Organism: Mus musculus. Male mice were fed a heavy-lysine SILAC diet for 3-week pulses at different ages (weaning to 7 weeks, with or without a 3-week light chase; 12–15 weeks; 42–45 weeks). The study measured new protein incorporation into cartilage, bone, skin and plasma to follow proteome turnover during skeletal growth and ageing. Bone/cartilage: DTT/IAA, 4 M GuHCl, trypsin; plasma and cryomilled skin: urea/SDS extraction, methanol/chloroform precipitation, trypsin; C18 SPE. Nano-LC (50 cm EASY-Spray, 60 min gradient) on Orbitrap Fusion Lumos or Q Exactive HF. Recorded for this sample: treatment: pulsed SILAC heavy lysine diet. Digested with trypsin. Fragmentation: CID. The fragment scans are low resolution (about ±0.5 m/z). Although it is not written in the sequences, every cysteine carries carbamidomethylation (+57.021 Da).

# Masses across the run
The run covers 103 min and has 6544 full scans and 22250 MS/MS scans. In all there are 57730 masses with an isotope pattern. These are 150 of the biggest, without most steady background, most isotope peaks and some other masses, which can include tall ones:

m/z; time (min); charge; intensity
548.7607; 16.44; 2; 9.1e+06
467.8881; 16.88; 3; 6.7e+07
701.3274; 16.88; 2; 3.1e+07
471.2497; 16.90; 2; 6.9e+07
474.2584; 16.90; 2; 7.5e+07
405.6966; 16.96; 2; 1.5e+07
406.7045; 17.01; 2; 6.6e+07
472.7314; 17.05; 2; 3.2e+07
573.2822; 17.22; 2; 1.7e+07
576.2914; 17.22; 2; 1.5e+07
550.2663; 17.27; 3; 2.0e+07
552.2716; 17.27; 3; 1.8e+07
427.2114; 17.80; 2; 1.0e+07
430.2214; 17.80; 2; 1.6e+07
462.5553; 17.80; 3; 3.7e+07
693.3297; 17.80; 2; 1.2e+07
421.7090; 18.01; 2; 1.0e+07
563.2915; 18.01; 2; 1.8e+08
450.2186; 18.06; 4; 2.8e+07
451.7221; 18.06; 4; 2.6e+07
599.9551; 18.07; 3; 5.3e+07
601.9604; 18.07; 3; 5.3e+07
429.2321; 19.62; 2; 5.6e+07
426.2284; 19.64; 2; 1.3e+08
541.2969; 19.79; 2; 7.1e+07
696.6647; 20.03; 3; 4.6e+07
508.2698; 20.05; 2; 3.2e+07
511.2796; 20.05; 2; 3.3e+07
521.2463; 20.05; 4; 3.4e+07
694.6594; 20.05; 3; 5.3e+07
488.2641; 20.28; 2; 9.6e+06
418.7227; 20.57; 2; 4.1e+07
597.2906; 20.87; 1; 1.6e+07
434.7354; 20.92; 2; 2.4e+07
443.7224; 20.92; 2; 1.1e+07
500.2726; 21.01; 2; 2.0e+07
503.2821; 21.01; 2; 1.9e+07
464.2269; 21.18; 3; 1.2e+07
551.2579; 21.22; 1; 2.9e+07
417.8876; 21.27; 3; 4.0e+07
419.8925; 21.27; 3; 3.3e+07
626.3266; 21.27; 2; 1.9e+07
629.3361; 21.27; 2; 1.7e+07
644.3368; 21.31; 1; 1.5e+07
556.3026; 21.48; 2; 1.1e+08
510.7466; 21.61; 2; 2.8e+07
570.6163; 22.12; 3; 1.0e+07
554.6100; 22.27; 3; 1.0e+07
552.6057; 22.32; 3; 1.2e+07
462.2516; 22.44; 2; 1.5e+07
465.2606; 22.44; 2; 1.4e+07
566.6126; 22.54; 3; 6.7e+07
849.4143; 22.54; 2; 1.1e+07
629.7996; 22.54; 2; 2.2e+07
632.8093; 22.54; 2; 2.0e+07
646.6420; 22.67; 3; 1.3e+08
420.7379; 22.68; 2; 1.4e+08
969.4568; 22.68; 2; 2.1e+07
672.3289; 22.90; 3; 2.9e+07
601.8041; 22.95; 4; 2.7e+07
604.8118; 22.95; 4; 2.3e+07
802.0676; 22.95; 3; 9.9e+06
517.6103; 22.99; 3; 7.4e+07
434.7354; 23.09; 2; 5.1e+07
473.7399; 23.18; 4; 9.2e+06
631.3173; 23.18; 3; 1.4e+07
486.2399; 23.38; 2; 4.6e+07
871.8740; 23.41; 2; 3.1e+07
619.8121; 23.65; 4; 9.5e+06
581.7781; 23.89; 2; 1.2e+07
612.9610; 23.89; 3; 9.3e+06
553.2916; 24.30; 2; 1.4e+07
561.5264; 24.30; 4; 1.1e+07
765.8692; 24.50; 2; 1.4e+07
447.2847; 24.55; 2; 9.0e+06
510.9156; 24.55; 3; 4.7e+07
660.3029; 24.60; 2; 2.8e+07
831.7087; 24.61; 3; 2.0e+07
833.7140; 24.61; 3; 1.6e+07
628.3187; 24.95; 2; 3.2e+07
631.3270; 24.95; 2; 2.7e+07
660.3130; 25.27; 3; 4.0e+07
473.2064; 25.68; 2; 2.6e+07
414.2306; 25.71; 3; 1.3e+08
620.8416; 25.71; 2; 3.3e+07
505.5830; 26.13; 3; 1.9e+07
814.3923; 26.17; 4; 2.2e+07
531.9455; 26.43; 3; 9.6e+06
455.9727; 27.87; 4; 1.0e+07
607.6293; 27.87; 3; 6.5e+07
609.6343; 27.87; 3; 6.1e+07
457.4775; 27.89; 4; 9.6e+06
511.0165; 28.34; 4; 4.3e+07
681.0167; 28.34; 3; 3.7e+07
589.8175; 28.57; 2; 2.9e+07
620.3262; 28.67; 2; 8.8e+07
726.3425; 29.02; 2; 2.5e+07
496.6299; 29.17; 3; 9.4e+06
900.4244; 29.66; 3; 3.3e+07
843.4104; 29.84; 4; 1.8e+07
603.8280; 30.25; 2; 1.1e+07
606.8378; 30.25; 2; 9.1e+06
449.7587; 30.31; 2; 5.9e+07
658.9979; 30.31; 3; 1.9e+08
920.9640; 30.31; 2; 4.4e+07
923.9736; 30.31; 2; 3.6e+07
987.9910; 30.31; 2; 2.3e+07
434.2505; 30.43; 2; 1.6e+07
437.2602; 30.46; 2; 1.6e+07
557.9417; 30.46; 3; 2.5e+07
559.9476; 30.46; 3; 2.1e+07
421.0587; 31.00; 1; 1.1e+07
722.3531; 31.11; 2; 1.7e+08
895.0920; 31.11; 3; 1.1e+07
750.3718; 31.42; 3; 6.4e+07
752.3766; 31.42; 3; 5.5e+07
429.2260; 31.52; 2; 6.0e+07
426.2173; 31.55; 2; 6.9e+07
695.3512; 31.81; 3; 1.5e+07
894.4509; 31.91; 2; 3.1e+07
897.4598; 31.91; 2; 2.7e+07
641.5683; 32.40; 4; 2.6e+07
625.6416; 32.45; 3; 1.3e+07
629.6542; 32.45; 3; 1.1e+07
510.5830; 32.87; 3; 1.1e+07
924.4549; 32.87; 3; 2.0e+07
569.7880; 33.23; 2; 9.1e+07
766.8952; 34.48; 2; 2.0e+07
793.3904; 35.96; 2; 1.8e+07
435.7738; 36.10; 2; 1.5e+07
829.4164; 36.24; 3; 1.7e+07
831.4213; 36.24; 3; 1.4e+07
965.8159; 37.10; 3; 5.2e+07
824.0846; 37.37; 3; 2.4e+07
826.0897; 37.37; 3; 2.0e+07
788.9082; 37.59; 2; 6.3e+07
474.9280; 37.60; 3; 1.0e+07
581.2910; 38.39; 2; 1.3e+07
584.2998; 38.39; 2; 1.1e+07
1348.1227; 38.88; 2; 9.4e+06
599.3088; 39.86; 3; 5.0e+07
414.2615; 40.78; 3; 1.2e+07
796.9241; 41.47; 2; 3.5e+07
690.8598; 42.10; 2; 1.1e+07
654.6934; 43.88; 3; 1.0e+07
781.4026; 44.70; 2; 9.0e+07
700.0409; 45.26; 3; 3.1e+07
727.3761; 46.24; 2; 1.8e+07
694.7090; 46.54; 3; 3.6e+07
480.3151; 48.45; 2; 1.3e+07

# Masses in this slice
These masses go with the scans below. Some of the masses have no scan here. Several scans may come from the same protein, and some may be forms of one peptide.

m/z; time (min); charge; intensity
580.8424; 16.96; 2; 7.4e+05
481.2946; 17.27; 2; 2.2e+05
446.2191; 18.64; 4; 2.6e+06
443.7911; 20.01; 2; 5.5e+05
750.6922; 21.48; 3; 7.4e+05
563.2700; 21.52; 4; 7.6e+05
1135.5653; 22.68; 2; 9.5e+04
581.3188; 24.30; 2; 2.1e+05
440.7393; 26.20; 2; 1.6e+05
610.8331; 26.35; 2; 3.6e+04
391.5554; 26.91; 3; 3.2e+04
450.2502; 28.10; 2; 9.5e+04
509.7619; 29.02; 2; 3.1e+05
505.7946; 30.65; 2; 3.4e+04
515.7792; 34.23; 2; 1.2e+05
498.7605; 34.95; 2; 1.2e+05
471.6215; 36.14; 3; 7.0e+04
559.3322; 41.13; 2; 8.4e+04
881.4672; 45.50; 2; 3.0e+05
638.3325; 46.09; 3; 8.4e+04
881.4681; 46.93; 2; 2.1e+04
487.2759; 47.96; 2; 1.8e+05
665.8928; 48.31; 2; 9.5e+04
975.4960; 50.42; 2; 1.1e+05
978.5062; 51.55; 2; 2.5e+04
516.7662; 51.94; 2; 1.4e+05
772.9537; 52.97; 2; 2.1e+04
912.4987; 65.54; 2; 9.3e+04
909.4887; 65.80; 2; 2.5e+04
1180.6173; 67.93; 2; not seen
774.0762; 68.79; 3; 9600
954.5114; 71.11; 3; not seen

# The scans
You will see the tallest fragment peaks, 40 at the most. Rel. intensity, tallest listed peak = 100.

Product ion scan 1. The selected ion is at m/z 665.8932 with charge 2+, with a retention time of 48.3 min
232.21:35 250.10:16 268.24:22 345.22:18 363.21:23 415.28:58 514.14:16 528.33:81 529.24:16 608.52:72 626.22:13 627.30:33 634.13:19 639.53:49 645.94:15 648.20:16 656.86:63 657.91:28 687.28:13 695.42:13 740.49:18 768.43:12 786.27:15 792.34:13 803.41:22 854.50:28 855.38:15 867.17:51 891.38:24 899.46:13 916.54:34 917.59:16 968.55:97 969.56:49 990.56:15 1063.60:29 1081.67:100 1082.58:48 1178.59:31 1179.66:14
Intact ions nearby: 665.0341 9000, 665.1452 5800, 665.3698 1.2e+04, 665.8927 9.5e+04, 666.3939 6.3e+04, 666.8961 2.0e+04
Rank 1: DK(+6)LNNLVLFDK(+6) [99%]
Source protein: Small ribosomal subunit protein eS25 (Rps25, P62852)
Fragment matches: 268.24 y2; 415.28 y3; 528.33 y4; 627.30 y5; 740.49 y6; 854.50 y7; 968.55 y8; 1081.67 y9; 608.52 y10^2; 250.10 b2; 363.21 b3; 803.41 b7; 916.54 b8; 1063.60 b9; 1178.59 b10; 232.21 b2-H2O; 345.22 b3-H2O; 687.28 b6-NH3; 899.46 b8-NH3; 656.86 precursor-H2O^2; 529.24 y4 13C; 855.38 y7 13C; 917.59 b8 13C; 969.56 y8 13C; 1082.58 y9 13C; 1179.66 b10 13C

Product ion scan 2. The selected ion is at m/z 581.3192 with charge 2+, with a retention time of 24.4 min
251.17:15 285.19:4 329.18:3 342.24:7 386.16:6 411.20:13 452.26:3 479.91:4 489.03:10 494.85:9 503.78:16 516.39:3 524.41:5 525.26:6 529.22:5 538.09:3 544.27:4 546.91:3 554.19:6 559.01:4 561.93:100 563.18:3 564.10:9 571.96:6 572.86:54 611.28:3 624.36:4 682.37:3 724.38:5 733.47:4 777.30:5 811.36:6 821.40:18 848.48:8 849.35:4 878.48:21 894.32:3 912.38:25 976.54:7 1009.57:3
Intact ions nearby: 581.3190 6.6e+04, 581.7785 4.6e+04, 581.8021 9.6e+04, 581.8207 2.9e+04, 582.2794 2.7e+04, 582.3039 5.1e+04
Rank 1: NAQDFK(+6)EAVK(+6) [99%]
Source protein: Collagen alpha-1(VI) chain (Col6a1, Q04857)
Fragment matches: 452.26 y4; 733.47 y6; 848.48 y7; 976.54 y8; 489.03 y8^2; 524.41 y9^2; 1009.57 b9; 411.20 b4-H2O; 821.40 b7-H2O; 682.37 a6; 811.36 a7; 849.35 y7 13C

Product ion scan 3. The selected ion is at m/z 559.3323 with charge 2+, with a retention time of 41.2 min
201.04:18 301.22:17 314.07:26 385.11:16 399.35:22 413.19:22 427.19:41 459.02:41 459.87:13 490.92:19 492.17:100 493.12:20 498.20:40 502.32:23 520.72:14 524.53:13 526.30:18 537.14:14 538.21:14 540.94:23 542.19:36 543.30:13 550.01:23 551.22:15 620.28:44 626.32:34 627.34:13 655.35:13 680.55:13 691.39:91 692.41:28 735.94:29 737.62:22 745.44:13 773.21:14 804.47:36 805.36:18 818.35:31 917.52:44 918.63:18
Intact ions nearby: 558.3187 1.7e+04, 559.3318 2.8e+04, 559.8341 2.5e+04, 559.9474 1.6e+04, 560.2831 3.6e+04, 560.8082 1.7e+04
Rank 1: AELIAQPELK(+6) [99%]
Source protein: Desmoplakin (Dsp, E9Q557)
Fragment matches: 492.17 y4; 620.28 y5; 691.39 y6; 804.47 y7; 917.52 y8; 201.04 b2; 314.07 b3; 427.19 b4; 498.20 b5; 626.32 b6; 493.12 y4 13C; 627.34 b6 13C; 692.41 y6 13C; 805.36 y7 13C; 918.63 y8 13C

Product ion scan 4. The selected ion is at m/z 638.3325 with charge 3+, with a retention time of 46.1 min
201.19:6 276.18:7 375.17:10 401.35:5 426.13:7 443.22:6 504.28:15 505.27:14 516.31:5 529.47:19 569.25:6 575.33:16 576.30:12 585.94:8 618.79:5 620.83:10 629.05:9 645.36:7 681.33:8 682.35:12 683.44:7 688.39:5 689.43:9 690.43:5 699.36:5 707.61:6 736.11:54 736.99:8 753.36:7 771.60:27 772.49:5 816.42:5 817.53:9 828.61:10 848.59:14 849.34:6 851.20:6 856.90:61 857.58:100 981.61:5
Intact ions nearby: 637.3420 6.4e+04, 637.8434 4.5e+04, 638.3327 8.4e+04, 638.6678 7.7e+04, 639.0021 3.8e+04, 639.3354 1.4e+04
Rank 1: SLGNAGNEIGRQAEDIIR [99%]
Source protein: Dermokine (Dmkn, Q6P253)
Fragment matches: 401.35 y3; 516.31 y4; 645.36 y5; 529.47 y9^2; 585.94 y10^2; 707.61 y12^2; 736.11 y13^2; 771.60 y14^2; 828.61 y15^2; 856.90 y16^2; 443.22 b5; 426.13 b5-NH3

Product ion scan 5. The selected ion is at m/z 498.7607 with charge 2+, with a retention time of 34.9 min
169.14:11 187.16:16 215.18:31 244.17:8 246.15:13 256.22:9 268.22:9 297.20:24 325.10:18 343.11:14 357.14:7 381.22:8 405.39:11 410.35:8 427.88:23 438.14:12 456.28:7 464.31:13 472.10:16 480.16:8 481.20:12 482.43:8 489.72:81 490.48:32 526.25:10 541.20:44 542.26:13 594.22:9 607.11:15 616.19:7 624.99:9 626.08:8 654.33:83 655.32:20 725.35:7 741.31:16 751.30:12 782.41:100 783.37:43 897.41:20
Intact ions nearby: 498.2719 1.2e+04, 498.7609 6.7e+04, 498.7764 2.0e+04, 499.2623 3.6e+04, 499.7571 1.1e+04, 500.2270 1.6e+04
Rank 1: VDGALCLDK(+6) [99%]
Source protein: Hemopexin (Hpx, Q91X72)
Fragment matches: 268.22 y2; 381.22 y3; 541.20 y4; 654.33 y5; 725.35 y6; 782.41 y7; 897.41 y8; 215.18 b2; 343.11 b4; 456.28 b5; 616.19 b6; 325.10 b4-H2O; 438.14 b5-H2O; 187.16 a2; 244.17 a3; 489.72 precursor-H2O^2; 542.26 y4 13C; 655.32 y5 13C; 783.37 y7 13C

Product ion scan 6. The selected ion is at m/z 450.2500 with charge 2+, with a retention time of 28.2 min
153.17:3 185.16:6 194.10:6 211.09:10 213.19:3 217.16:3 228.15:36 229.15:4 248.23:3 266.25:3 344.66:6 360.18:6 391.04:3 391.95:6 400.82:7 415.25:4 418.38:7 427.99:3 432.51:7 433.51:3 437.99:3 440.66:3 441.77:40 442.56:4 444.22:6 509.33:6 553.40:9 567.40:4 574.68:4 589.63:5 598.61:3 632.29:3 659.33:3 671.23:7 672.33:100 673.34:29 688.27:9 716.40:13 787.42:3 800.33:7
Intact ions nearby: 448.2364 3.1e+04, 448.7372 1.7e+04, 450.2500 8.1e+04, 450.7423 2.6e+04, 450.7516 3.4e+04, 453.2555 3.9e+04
Rank 1: VQYDLQK(+6) [95%]
Source protein: Desmoplakin (Dsp, E9Q557)
Fragment matches: 153.17 y1; 509.33 y4; 672.33 y5; 800.33 y6; 228.15 b2; 391.04 b3; 211.09 b2-NH3; 673.34 y5 13C

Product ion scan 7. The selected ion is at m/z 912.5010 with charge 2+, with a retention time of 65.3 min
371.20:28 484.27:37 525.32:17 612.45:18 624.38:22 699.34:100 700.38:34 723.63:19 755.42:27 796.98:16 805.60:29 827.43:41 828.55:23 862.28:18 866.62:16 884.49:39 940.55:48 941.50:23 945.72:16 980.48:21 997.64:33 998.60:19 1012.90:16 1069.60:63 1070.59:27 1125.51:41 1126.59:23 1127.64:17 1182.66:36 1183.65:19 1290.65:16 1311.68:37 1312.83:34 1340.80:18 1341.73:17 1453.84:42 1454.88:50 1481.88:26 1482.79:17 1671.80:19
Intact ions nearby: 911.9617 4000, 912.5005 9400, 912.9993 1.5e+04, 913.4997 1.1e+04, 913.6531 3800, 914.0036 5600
Rank 1: TLQGLEIELQSQLSMK(+6) [70%]; else TIQGLEIELQSQLSMK(+6) [25%]
Source protein: Keratin, type I cytoskeletal 15 (Krt15, Q61414) (or a close relative)
Fragment matches (top candidate): 371.20 y3; 484.27 y4; 612.45 y5; 699.34 y6; 827.43 y7; 940.55 y8; 1069.60 y9; 1182.66 y10; 1311.68 y11; 1481.88 y13; 805.60 y14^2; 862.28 y15^2; 755.42 b7; 884.49 b8; 997.64 b9; 1125.51 b10; 1340.80 b12; 1453.84 b13; 1671.80 b15; 624.38 b6-H2O; 980.48 b9-NH3; 700.38 y6 13C; 828.55 y7 13C; 941.50 y8 13C; 998.60 b9 13C; 1070.59 y9 13C; 1126.59 b10 13C; 1183.65 y10 13C; 1312.83 y11 13C; 1341.73 b12 13C; 1482.79 y13 13C

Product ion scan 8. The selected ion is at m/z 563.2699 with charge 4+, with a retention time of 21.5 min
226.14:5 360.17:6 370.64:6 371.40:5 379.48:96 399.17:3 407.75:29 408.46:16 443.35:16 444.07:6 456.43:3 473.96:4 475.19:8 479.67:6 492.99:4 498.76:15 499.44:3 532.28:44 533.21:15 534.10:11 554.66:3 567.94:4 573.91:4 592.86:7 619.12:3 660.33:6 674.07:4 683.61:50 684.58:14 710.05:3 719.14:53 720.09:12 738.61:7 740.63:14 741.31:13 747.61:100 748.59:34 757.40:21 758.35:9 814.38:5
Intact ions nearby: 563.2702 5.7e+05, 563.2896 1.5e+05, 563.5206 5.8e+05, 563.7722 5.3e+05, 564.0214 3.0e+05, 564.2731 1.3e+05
Rank 1: GTP(ox)GVRGPRGDP(ox)GEAGPQGDQGR [65%]; else GTPGVRGP(ox)RGDP(ox)GEAGPQGDQGR [5%]
Source protein: Collagen alpha-1(VI) chain (Col6a1, Q04857), if the peptide is right
Fragment matches (top candidate): 360.17 y3; 475.19 y4; 532.28 y5; 660.33 y6; 757.40 y7; 379.48 y7^2; 814.38 y8; 407.75 y8^2; 443.35 y9^2; 619.12 b13^2; 683.61 b14^2; 719.14 b15^2; 747.61 b16^2; 533.21 y5 13C; 758.35 y7 13C

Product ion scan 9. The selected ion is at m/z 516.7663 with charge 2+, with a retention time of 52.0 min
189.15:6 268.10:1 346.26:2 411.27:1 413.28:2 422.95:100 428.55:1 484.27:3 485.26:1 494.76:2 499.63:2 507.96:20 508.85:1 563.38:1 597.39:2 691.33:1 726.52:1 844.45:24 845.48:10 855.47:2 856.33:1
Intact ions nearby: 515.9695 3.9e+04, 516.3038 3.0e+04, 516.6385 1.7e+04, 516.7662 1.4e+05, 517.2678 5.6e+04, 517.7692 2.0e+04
Rank 1: STPFFNWK(+6) [35%]
Source protein: Dermokine (Dmkn, Q6P253), if the peptide is right
Fragment matches: 844.45 y6; 422.95 y6^2; 189.15 b2; 507.96 precursor-H2O^2; 845.48 y6 13C

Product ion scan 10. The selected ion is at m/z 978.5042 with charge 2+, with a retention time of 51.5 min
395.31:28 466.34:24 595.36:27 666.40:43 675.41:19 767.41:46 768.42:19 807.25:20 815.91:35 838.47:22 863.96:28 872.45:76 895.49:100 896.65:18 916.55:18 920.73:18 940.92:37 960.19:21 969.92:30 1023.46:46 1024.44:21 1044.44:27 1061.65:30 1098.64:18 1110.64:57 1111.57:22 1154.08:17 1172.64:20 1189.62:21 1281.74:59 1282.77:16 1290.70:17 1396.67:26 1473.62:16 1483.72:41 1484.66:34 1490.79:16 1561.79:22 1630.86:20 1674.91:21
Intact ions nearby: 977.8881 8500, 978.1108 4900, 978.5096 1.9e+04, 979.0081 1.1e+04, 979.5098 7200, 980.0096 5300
Rank 1: VLLFSDGNSQGATAEAIEK(+6) [99%]
Source protein: Collagen alpha-1(VI) chain (Col6a1, Q04857)
Fragment matches: 395.31 y3; 466.34 y4; 595.36 y5; 666.40 y6; 767.41 y7; 838.47 y8; 895.49 y9; 1023.46 y10; 1110.64 y11; 1281.74 y13; 1396.67 y14; 1483.72 y15; 1630.86 y16; 815.91 y16^2; 872.45 y17^2; 675.41 b6; 1061.65 b10; 1189.62 b12; 1290.70 b13; 1490.79 b15; 1561.79 b16; 1674.91 b17; 916.55 b9-NH3; 1044.44 b10-NH3; 1172.64 b12-NH3; 1473.62 b15-NH3; 768.42 y7 13C; 896.65 y9 13C; 1024.44 y10 13C; 1111.57 y11 13C; 1282.77 y13 13C; 1484.66 y15 13C

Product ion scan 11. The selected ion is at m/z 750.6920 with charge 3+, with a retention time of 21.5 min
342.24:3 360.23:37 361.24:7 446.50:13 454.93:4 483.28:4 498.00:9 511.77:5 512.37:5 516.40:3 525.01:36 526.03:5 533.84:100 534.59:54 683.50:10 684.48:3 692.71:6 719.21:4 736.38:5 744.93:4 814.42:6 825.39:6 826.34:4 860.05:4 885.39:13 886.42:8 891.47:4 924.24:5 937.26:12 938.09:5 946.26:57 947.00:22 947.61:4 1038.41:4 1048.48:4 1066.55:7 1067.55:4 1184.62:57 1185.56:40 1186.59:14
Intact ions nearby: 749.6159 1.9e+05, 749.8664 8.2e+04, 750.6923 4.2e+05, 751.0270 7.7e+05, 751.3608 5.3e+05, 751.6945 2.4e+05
Rank 1: GTP(ox)GVRGPRGDP(ox)GEAGPQGDQGR [30%]
Source protein: Collagen alpha-1(VI) chain (Col6a1, Q04857), if the peptide is right
Fragment matches: 360.23 y3; 814.42 y8; 885.39 y9; 1184.62 y12; 1066.55 b11; 533.84 b11^2; 683.50 b14^2; 860.05 b18^2; 946.26 b20^2; 342.24 y3-H2O; 937.26 b20-H2O^2 or b20-NH3^2; 361.24 y3 13C; 886.42 y9 13C; 1067.55 b11 13C; 1185.56 y12 13C

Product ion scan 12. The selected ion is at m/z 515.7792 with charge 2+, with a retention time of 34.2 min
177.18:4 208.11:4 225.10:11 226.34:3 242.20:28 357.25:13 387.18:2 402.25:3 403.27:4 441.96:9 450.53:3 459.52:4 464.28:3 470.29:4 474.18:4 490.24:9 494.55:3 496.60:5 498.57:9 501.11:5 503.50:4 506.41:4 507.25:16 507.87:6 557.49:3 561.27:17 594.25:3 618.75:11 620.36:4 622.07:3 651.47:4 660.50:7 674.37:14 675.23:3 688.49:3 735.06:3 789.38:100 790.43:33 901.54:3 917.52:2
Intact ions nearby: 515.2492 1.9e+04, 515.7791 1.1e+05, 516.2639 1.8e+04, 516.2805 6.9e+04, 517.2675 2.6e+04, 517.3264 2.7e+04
Rank 1: LQDISSYAK(+6) [99%]
Source protein: Desmoplakin (Dsp, E9Q557)
Fragment matches: 387.18 y3; 474.18 y4; 561.27 y5; 674.37 y6; 789.38 y7; 917.52 y8; 242.20 b2; 357.25 b3; 470.29 b4; 225.10 b2-NH3; 675.23 y6 13C; 790.43 y7 13C

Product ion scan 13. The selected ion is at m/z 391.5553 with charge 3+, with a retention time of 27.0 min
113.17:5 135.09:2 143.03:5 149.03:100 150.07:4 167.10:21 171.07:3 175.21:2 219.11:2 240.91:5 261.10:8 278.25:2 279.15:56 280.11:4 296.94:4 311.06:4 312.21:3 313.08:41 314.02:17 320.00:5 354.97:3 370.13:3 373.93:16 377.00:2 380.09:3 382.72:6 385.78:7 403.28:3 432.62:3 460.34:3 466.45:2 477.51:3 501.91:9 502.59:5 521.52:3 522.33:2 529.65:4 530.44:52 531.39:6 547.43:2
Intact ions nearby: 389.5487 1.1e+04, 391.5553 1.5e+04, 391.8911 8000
Rank 1: IGAEVYHHLK(+6) [35%]
Source protein: Beta-enolase (Eno3, P21550), if the peptide is right
Fragment matches: 403.28 y3; 466.45 y7^2; 530.44 y9^2; 171.07 b2; 501.91 y8^2 or b9-H2O^2

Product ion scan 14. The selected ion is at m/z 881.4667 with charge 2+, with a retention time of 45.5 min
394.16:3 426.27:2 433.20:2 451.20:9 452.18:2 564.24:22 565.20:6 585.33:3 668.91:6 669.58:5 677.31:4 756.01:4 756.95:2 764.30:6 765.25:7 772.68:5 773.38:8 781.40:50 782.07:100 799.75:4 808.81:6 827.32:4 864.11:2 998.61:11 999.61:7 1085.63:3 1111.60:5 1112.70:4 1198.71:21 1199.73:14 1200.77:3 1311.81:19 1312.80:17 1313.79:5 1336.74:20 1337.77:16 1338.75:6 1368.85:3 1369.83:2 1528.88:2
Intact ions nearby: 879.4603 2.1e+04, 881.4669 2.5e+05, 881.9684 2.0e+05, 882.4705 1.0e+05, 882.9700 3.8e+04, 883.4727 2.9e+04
Rank 1: SLPQPQK(+6)VNSILGCSQ [99%]
Source protein: Hemopexin (Hpx, Q91X72)
Fragment matches: 394.16 y3; 451.20 y4; 564.24 y5; 677.31 y6; 764.30 y7; 1111.60 y10; 1336.74 y12; 668.91 y12^2; 781.40 y14^2; 426.27 b4; 998.61 b9; 1085.63 b10; 1198.71 b11; 1311.81 b12; 1368.85 b13; 1528.88 b14; 433.20 y4-H2O; 452.18 y4 13C; 565.20 y5 13C; 999.61 b9 13C; 1112.70 y10 13C; 1199.73 b11 13C; 1312.80 b12 13C; 1337.77 y12 13C; 1369.83 b13 13C

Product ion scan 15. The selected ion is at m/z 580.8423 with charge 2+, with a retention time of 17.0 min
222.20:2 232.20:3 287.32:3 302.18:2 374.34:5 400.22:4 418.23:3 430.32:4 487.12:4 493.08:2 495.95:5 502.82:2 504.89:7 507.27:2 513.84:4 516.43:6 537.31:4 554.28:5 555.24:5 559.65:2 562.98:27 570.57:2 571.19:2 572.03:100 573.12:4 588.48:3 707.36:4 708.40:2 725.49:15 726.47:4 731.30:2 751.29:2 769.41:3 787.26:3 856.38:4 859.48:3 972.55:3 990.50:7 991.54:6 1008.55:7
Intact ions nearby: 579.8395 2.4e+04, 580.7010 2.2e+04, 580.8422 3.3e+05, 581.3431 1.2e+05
Rank 1: EGDK(+6)HTLSK(+6)K(+6) [99%]
Source protein: Protein S100-A6 (S100a6, P14069)
Fragment matches: 287.32 y2; 374.34 y3; 588.48 y5; 725.49 y6; 859.48 y7; 430.32 y7^2; 516.43 y9^2; 302.18 b3; 787.26 b7; 1008.55 b9; 707.36 y6-H2O; 418.23 b4-H2O; 769.41 b7-H2O; 856.38 b8-H2O; 990.50 b9-H2O; 572.03 precursor-H2O^2; 726.47 y6 13C

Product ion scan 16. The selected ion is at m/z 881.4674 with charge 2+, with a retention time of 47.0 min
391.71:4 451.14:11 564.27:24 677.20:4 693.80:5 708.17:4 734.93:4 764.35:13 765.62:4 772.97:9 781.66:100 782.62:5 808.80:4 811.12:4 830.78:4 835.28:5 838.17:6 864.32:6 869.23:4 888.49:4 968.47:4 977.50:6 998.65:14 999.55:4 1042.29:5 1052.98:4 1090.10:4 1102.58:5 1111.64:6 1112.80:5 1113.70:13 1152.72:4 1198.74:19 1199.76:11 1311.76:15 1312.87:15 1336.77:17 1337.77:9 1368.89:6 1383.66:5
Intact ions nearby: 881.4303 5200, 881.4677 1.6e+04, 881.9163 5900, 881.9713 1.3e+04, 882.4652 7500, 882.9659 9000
The same precursor as scan 14, but 2 min later. The peaks in common include scan 14's b12, b13, y4, y5, y7, y10, y12 and y14^2.
Rank 1: SLPQPQK(+6)VNSILGCSQ [99%]
Source protein: Hemopexin (Hpx, Q91X72)
Fragment matches: 451.14 y4; 564.27 y5; 764.35 y7; 977.50 y9; 1111.64 y10; 1336.77 y12; 781.66 y14^2; 838.17 y15^2; 998.65 b9; 1198.74 b11; 1311.76 b12; 1368.89 b13; 999.55 b9 13C; 1112.80 y10 13C; 1199.76 b11 13C; 1312.87 b12 13C; 1337.77 y12 13C

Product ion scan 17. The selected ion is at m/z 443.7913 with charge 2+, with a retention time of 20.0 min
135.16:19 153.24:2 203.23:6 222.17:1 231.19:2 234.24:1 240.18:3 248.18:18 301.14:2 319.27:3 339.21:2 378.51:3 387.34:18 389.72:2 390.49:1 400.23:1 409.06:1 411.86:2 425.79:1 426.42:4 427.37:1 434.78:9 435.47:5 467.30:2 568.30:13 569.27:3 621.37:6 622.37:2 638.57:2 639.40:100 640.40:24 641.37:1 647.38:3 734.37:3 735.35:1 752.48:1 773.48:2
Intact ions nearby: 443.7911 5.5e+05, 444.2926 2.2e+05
Rank 1: LK(+6)ATQVSK(+6) [99%]
Source protein: Gelsolin (Gsn, P13020)
Fragment matches: 240.18 y2; 339.21 y3; 568.30 y5; 639.40 y6; 773.48 y7; 387.34 y7^2; 248.18 b2; 319.27 b3; 647.38 b6; 734.37 b7; 135.16 y1-H2O; 621.37 y6-H2O; 301.14 b3-H2O; 434.78 precursor-H2O^2; 569.27 y5 13C; 640.40 y6 13C; 735.35 b7 13C

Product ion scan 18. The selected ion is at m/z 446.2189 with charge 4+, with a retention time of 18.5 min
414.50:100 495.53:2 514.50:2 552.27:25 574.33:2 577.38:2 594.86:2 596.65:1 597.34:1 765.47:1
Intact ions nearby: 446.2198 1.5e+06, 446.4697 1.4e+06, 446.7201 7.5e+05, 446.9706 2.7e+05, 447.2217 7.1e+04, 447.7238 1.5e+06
Rank 1: unidentified

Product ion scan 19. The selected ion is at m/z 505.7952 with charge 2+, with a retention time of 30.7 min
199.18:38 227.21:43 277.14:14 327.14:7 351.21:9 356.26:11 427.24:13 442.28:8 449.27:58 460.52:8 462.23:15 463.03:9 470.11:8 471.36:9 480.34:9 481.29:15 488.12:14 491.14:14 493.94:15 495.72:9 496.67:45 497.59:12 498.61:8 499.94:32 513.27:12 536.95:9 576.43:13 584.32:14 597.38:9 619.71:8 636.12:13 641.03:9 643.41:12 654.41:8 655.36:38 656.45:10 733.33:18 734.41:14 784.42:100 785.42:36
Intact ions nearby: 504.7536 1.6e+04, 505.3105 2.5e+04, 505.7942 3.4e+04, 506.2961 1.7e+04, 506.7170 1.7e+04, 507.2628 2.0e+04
Rank 1: LLEAASVSSK(+6) [99%]
Source protein: Desmoplakin (Dsp, E9Q557)
Fragment matches: 327.14 y3; 513.27 y5; 584.32 y6; 655.36 y7; 784.42 y8; 449.27 y9^2; 227.21 b2; 356.26 b3; 427.24 b4; 480.34 b5-H2O; 199.18 a2; 496.67 precursor-H2O^2; 656.45 y7 13C; 785.42 y8 13C

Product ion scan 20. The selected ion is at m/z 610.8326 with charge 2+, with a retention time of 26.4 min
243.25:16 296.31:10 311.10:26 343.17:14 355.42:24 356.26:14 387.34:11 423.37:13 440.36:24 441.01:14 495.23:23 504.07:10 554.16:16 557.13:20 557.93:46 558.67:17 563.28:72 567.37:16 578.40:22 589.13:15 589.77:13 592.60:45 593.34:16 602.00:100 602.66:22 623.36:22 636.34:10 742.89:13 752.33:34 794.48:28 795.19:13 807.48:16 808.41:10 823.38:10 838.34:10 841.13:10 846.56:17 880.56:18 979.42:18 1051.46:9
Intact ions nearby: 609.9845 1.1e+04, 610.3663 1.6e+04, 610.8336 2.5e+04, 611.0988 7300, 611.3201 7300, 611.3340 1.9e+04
Rank 1: QLVQEQENVK(+6) [99%]
Source protein: Desmoplakin (Dsp, E9Q557)
Fragment matches: 495.23 y4; 623.36 y5; 752.33 y6; 979.42 y8; 838.34 b7-NH3; 1051.46 b9-NH3; 602.00 precursor-H2O^2

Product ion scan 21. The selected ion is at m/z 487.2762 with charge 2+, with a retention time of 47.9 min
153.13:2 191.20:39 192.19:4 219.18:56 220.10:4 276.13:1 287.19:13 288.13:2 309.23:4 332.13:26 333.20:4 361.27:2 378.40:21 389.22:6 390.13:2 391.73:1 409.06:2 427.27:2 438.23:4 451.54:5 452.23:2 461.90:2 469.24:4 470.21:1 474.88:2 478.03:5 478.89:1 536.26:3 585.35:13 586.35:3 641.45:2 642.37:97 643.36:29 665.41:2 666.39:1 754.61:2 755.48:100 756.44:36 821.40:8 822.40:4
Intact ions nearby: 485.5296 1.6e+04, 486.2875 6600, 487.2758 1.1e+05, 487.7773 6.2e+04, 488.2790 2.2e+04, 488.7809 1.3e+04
Rank 1: AFIGFEGVK(+6) [99%]
Source protein: Desmoplakin (Dsp, E9Q557)
Fragment matches: 153.13 y1; 309.23 y3; 438.23 y4; 585.35 y5; 642.37 y6; 755.48 y7; 378.40 y7^2; 219.18 b2; 332.13 b3; 389.22 b4; 536.26 b5; 665.41 b6; 821.40 b8; 191.20 a2; 361.27 a4; 390.13 b4 13C; 586.35 y5 13C; 643.36 y6 13C; 666.39 b6 13C; 756.44 y7 13C; 822.40 b8 13C

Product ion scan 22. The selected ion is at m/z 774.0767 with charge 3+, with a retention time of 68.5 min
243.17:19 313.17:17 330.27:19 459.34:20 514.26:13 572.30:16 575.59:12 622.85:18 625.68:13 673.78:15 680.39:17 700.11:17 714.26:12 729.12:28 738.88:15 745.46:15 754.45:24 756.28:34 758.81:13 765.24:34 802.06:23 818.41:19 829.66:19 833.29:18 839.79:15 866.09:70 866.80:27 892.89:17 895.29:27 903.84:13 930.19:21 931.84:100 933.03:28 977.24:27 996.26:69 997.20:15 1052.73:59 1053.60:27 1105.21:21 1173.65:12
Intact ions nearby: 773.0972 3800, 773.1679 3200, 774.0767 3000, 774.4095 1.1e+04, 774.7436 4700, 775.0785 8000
Rank 1: TDLEMQIEQLNEELAYLK(+6)K(+6) [90%]
Source protein: Keratin, type I cytoskeletal 15 (Krt15, Q61414) (or a close relative)
Fragment matches: 745.46 y12^2; 802.06 y13^2; 866.09 y14^2; 931.84 y15^2; 996.26 y16^2; 1052.73 y17^2; 330.27 b3; 459.34 b4

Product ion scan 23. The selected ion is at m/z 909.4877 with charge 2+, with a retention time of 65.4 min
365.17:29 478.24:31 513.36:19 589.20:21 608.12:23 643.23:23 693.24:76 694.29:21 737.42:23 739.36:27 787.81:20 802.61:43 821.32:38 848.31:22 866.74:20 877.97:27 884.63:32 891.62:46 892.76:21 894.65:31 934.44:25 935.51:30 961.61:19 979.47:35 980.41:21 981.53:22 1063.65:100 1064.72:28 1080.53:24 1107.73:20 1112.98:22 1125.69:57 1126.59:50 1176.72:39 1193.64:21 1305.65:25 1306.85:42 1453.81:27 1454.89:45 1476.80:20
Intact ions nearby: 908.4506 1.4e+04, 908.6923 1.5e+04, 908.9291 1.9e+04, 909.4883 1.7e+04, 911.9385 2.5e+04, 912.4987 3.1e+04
Rank 1: TLQGLEIELQSQLSMK [65%]; else TIQGLEIELQSQLSMK [30%]
Source protein: Keratin, type I cytoskeletal 15 (Krt15, Q61414) (or a close relative)
Fragment matches (top candidate): 365.17 y3; 478.24 y4; 693.24 y6; 821.32 y7; 934.44 y8; 1063.65 y9; 1176.72 y10; 1305.65 y11; 802.61 y14^2; 513.36 b5; 884.63 b8; 1125.69 b10; 1453.81 b13; 737.42 b7-H2O; 979.47 b9-H2O; 1107.73 b10-H2O; 589.20 y5-NH3 or y10^2; 694.29 y6 13C; 980.41 b9-H2O 13C; 1064.72 y9 13C; 1126.59 b10 13C

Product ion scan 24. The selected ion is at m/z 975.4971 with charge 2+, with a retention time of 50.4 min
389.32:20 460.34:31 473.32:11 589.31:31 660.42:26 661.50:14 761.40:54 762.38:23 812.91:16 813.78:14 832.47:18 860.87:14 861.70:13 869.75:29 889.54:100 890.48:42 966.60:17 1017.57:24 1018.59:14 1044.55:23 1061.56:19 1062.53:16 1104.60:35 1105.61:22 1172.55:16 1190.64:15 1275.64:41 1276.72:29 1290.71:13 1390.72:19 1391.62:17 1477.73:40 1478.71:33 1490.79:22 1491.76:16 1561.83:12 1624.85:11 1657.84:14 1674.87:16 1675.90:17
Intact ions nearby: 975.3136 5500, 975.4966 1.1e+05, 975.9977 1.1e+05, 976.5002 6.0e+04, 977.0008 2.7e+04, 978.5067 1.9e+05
Against scan 10, the neutral mass is about 6.01 Da lighter. Shared peaks include scan 10's b10, b13, b15, b16 and b17. Shifted by that mass: that scan's y3 to 389.32, y4 to 460.34, y5 to 589.31, y6 to 660.42, y7 to 761.40.
Rank 1: VLLFSDGNSQGATAEAIEK [99%]
Source protein: Collagen alpha-1(VI) chain (Col6a1, Q04857)
Fragment matches: 389.32 y3; 460.34 y4; 589.31 y5; 660.42 y6; 761.40 y7; 832.47 y8; 889.54 y9; 1017.57 y10; 1104.60 y11; 1275.64 y13; 1390.72 y14; 1477.73 y15; 1624.85 y16; 812.91 y16^2; 869.75 y17^2; 473.32 b4; 1061.56 b10; 1290.71 b13; 1490.79 b15; 1561.83 b16; 1674.87 b17; 1044.55 b10-NH3; 1172.55 b12-NH3; 1657.84 b17-NH3; 966.60 precursor-H2O^2; 661.50 y6 13C; 762.38 y7 13C; 890.48 y9 13C; 1018.59 y10 13C; 1062.53 b10 13C; 1105.61 y11 13C; 1276.72 y13 13C; 1391.62 y14 13C; 1478.71 y15 13C; 1491.76 b15 13C; 1675.90 b17 13C

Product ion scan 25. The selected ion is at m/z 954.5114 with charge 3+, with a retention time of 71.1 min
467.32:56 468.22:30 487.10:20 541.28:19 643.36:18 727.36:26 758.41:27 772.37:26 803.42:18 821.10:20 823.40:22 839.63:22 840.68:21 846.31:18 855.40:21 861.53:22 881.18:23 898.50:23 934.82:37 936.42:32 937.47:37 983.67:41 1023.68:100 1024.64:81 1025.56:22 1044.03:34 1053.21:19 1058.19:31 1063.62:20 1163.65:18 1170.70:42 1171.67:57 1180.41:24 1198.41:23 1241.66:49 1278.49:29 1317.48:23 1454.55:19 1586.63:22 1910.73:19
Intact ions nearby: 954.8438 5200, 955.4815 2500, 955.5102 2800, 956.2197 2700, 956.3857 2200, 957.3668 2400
Rank 1: AGLSLK(+6)DMDLIDVNEAFAPQFLSVQK(+6) [90%]
Source protein: 3-ketoacyl-CoA thiolase, mitochondrial (Acaa2, Q8BWT1)
Fragment matches: 467.32 y4; 727.36 y6; 855.40 y7; 1023.68 y9; 1170.70 y10; 1241.66 y11; 937.47 b9; 1163.65 b11; 846.31 b16^2; 1198.41 b22^2; 1024.64 y9 13C

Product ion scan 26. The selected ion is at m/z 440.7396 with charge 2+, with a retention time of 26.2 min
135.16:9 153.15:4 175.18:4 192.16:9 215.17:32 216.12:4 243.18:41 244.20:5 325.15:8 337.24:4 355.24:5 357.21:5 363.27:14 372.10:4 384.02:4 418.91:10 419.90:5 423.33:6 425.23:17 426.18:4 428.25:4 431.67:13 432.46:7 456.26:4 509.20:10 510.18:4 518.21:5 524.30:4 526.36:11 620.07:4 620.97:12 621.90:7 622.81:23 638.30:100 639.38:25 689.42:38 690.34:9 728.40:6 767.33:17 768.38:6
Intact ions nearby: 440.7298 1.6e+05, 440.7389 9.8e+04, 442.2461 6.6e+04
Rank 1: IEEALGDK(+6) [99%]
Source protein: Beta-enolase (Eno3, P21550)
Fragment matches: 153.15 y1; 325.15 y3; 509.20 y5; 638.30 y6; 767.33 y7; 243.18 b2; 372.10 b3; 728.40 b7; 135.16 y1-H2O; 425.23 b4-H2O; 215.17 a2; 431.67 precursor-H2O^2; 510.18 y5 13C; 639.38 y6 13C; 768.38 y7 13C

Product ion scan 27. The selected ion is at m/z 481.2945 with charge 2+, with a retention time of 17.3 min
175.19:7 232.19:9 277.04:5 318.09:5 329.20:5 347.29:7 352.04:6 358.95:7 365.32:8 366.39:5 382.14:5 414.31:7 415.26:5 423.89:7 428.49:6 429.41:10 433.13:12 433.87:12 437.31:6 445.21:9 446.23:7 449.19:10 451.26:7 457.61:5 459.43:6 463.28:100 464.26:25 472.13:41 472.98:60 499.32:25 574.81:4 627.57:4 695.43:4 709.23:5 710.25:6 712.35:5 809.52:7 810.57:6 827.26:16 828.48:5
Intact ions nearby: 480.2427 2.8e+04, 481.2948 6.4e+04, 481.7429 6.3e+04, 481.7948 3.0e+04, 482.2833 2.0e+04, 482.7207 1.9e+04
Rank 1: K(+6)DK(+6)DPVNK(+6) [99%]
Source protein: Small ribosomal subunit protein eS25 (Rps25, P62852)
Fragment matches: 463.28 y4; 712.35 y6; 827.26 y7; 414.31 y7^2; 499.32 b4; 445.21 y4-H2O; 232.19 b2-H2O or y4^2; 472.13 precursor-H2O^2; 464.26 y4 13C

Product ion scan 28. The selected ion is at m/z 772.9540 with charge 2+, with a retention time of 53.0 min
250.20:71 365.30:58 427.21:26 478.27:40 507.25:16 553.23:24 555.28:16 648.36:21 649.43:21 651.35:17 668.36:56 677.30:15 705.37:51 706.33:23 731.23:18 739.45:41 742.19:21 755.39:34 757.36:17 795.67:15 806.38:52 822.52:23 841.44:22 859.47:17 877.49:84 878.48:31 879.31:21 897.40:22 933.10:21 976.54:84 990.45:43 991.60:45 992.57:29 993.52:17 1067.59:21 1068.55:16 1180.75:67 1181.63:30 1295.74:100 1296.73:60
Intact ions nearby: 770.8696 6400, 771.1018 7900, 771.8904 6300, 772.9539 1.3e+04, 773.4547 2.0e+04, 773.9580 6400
Rank 1: LLEAQIATGGIIDPK(+6) [99%]
Source protein: Desmoplakin (Dsp, E9Q557)
Fragment matches: 250.20 y2; 365.30 y3; 478.27 y4; 648.36 y6; 705.37 y7; 806.38 y8; 877.49 y9; 990.45 y10; 427.21 b4; 555.28 b5; 668.36 b6; 739.45 b7; 897.40 b9; 1067.59 b11; 1180.75 b12; 1295.74 b13; 859.47 y9-H2O; 651.35 b6-NH3; 822.52 b8-H2O; 706.33 y7 13C; 878.48 y9 13C; 1068.55 b11 13C; 1181.63 b12 13C; 1296.73 b13 13C

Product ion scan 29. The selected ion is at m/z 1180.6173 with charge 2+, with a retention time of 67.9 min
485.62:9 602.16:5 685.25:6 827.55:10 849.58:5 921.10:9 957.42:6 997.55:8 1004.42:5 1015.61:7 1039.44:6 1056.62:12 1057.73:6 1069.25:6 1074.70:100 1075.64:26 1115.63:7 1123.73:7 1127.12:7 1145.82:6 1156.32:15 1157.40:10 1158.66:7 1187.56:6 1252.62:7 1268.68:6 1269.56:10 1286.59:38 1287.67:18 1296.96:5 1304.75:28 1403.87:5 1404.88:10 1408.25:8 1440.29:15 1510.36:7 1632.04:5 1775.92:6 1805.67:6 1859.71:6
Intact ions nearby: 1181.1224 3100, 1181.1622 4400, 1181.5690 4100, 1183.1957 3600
Rank 1: AQGDPMEEVVMVPGVQNSLLLK(+6) [90%]
Source protein: Collagen alpha-1(XIV) chain (Col14a1, B7ZNH7)
Fragment matches: 1074.70 y10; 1304.75 y12; 1403.87 y13; 1632.04 y15; 957.42 b9; 1187.56 b11; 1286.59 b12; 1039.44 b10-NH3; 1268.68 b12-H2O; 1269.56 b12-NH3; 1056.62 y10-H2O or b10; 1075.64 y10 13C; 1287.67 b12 13C

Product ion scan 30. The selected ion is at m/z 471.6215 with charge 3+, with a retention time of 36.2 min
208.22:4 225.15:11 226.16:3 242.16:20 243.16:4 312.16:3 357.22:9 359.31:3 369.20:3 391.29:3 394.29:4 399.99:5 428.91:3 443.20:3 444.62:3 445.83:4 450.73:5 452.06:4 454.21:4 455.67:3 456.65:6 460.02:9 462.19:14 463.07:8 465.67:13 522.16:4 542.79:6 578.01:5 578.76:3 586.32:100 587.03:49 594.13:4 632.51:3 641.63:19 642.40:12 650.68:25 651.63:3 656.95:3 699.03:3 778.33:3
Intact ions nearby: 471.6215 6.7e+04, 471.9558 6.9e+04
Rank 1: IQSSLK(+6)DLQLQK(+6) [99%]
Source protein: Desmoplakin (Dsp, E9Q557)
Fragment matches: 394.29 y3; 586.32 y10^2; 650.68 y11^2; 242.16 b2; 778.33 b7; 641.63 y11-H2O^2; 225.15 b2-NH3; 312.16 b3-NH3; 465.67 precursor-H2O^3

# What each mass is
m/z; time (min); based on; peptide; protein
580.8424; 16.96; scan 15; EGDK(+6)HTLSK(+6)K(+6); S100a6
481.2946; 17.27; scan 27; K(+6)DK(+6)DPVNK(+6); Rps25
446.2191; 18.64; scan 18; unlabelled; -
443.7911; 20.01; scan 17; LK(+6)ATQVSK(+6); Gsn
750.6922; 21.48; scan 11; GTP(ox)GVRGPRGDP(ox)GEAGPQGDQGR (only a guess); Col6a1, if the peptide is right
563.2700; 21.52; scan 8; GTP(ox)GVRGPRGDP(ox)GEAGPQGDQGR (uncertain); Col6a1, if the peptide is right
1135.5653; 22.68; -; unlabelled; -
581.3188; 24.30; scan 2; NAQDFK(+6)EAVK(+6); Col6a1
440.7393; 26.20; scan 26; IEEALGDK(+6); Eno3
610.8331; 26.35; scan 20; QLVQEQENVK(+6); Dsp
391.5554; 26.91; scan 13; IGAEVYHHLK(+6) (only a guess); Eno3, if the peptide is right
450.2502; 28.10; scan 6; VQYDLQK(+6); Dsp
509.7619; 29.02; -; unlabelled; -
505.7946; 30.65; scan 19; LLEAASVSSK(+6); Dsp
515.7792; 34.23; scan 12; LQDISSYAK(+6); Dsp
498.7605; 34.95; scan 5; VDGALCLDK(+6); Hpx
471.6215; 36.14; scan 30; IQSSLK(+6)DLQLQK(+6); Dsp
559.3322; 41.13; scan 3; AELIAQPELK(+6); Dsp
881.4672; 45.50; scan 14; SLPQPQK(+6)VNSILGCSQ; Hpx
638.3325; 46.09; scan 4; SLGNAGNEIGRQAEDIIR; Dmkn
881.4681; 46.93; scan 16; SLPQPQK(+6)VNSILGCSQ; Hpx
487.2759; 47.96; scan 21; AFIGFEGVK(+6); Dsp
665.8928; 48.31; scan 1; DK(+6)LNNLVLFDK(+6); Rps25
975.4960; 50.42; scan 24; VLLFSDGNSQGATAEAIEK; Col6a1
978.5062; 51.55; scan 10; VLLFSDGNSQGATAEAIEK(+6); Col6a1
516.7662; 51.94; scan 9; STPFFNWK(+6) (only a guess); Dmkn, if the peptide is right
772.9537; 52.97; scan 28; LLEAQIATGGIIDPK(+6); Dsp
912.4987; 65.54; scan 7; TLQGLEIELQSQLSMK(+6) (I or L uncertain); Krt15 (or a close relative)
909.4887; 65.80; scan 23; TLQGLEIELQSQLSMK (I or L uncertain); Krt15 (or a close relative)
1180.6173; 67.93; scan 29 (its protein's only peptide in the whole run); AQGDPMEEVVMVPGVQNSLLLK(+6); Col14a1 (rests on one peptide)
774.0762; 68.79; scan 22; TDLEMQIEQLNEELAYLK(+6)K(+6); Krt15 (or a close relative)
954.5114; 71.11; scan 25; AGLSLK(+6)DMDLIDVNEAFAPQFLSVQK(+6); Acaa2

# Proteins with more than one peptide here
- Scans 1 and 27: 2 peptides of Small ribosomal subunit protein eS25 (Rps25, P62852). These scans cover residues 18-25 and 42-52 of its 125 residues.
- Scans 2, 10 and 24: 2 peptides of Collagen alpha-1(VI) chain (Col6a1, Q04857). These scans cover residues 682-691 and 936-954 of its 1025 residues. Scans 8 and 11 may belong here too.
- Scans 3, 6, 12, 19, 20, 21, 28 and 30: 8 peptides of Desmoplakin (Dsp, E9Q557). These scans cover residues 97-106, 1522-1528, 1571-1582, 1679-1688, 2379-2393, 2706-2714, 2776-2784 and 2814-2823 of its 2883 residues.
- Scans 5, 14 and 16: 2 peptides of Hemopexin (Hpx, Q91X72). These scans cover residues 401-409 and 445-460 of its 460 residues.
- Scans 7, 22 and 23: 2 peptides of Keratin, type I cytoskeletal 15 (Krt15, Q61414). These scans cover residues 217-235 and 321-336 of its 452 residues. 1 of the peptides could also come from a close relative.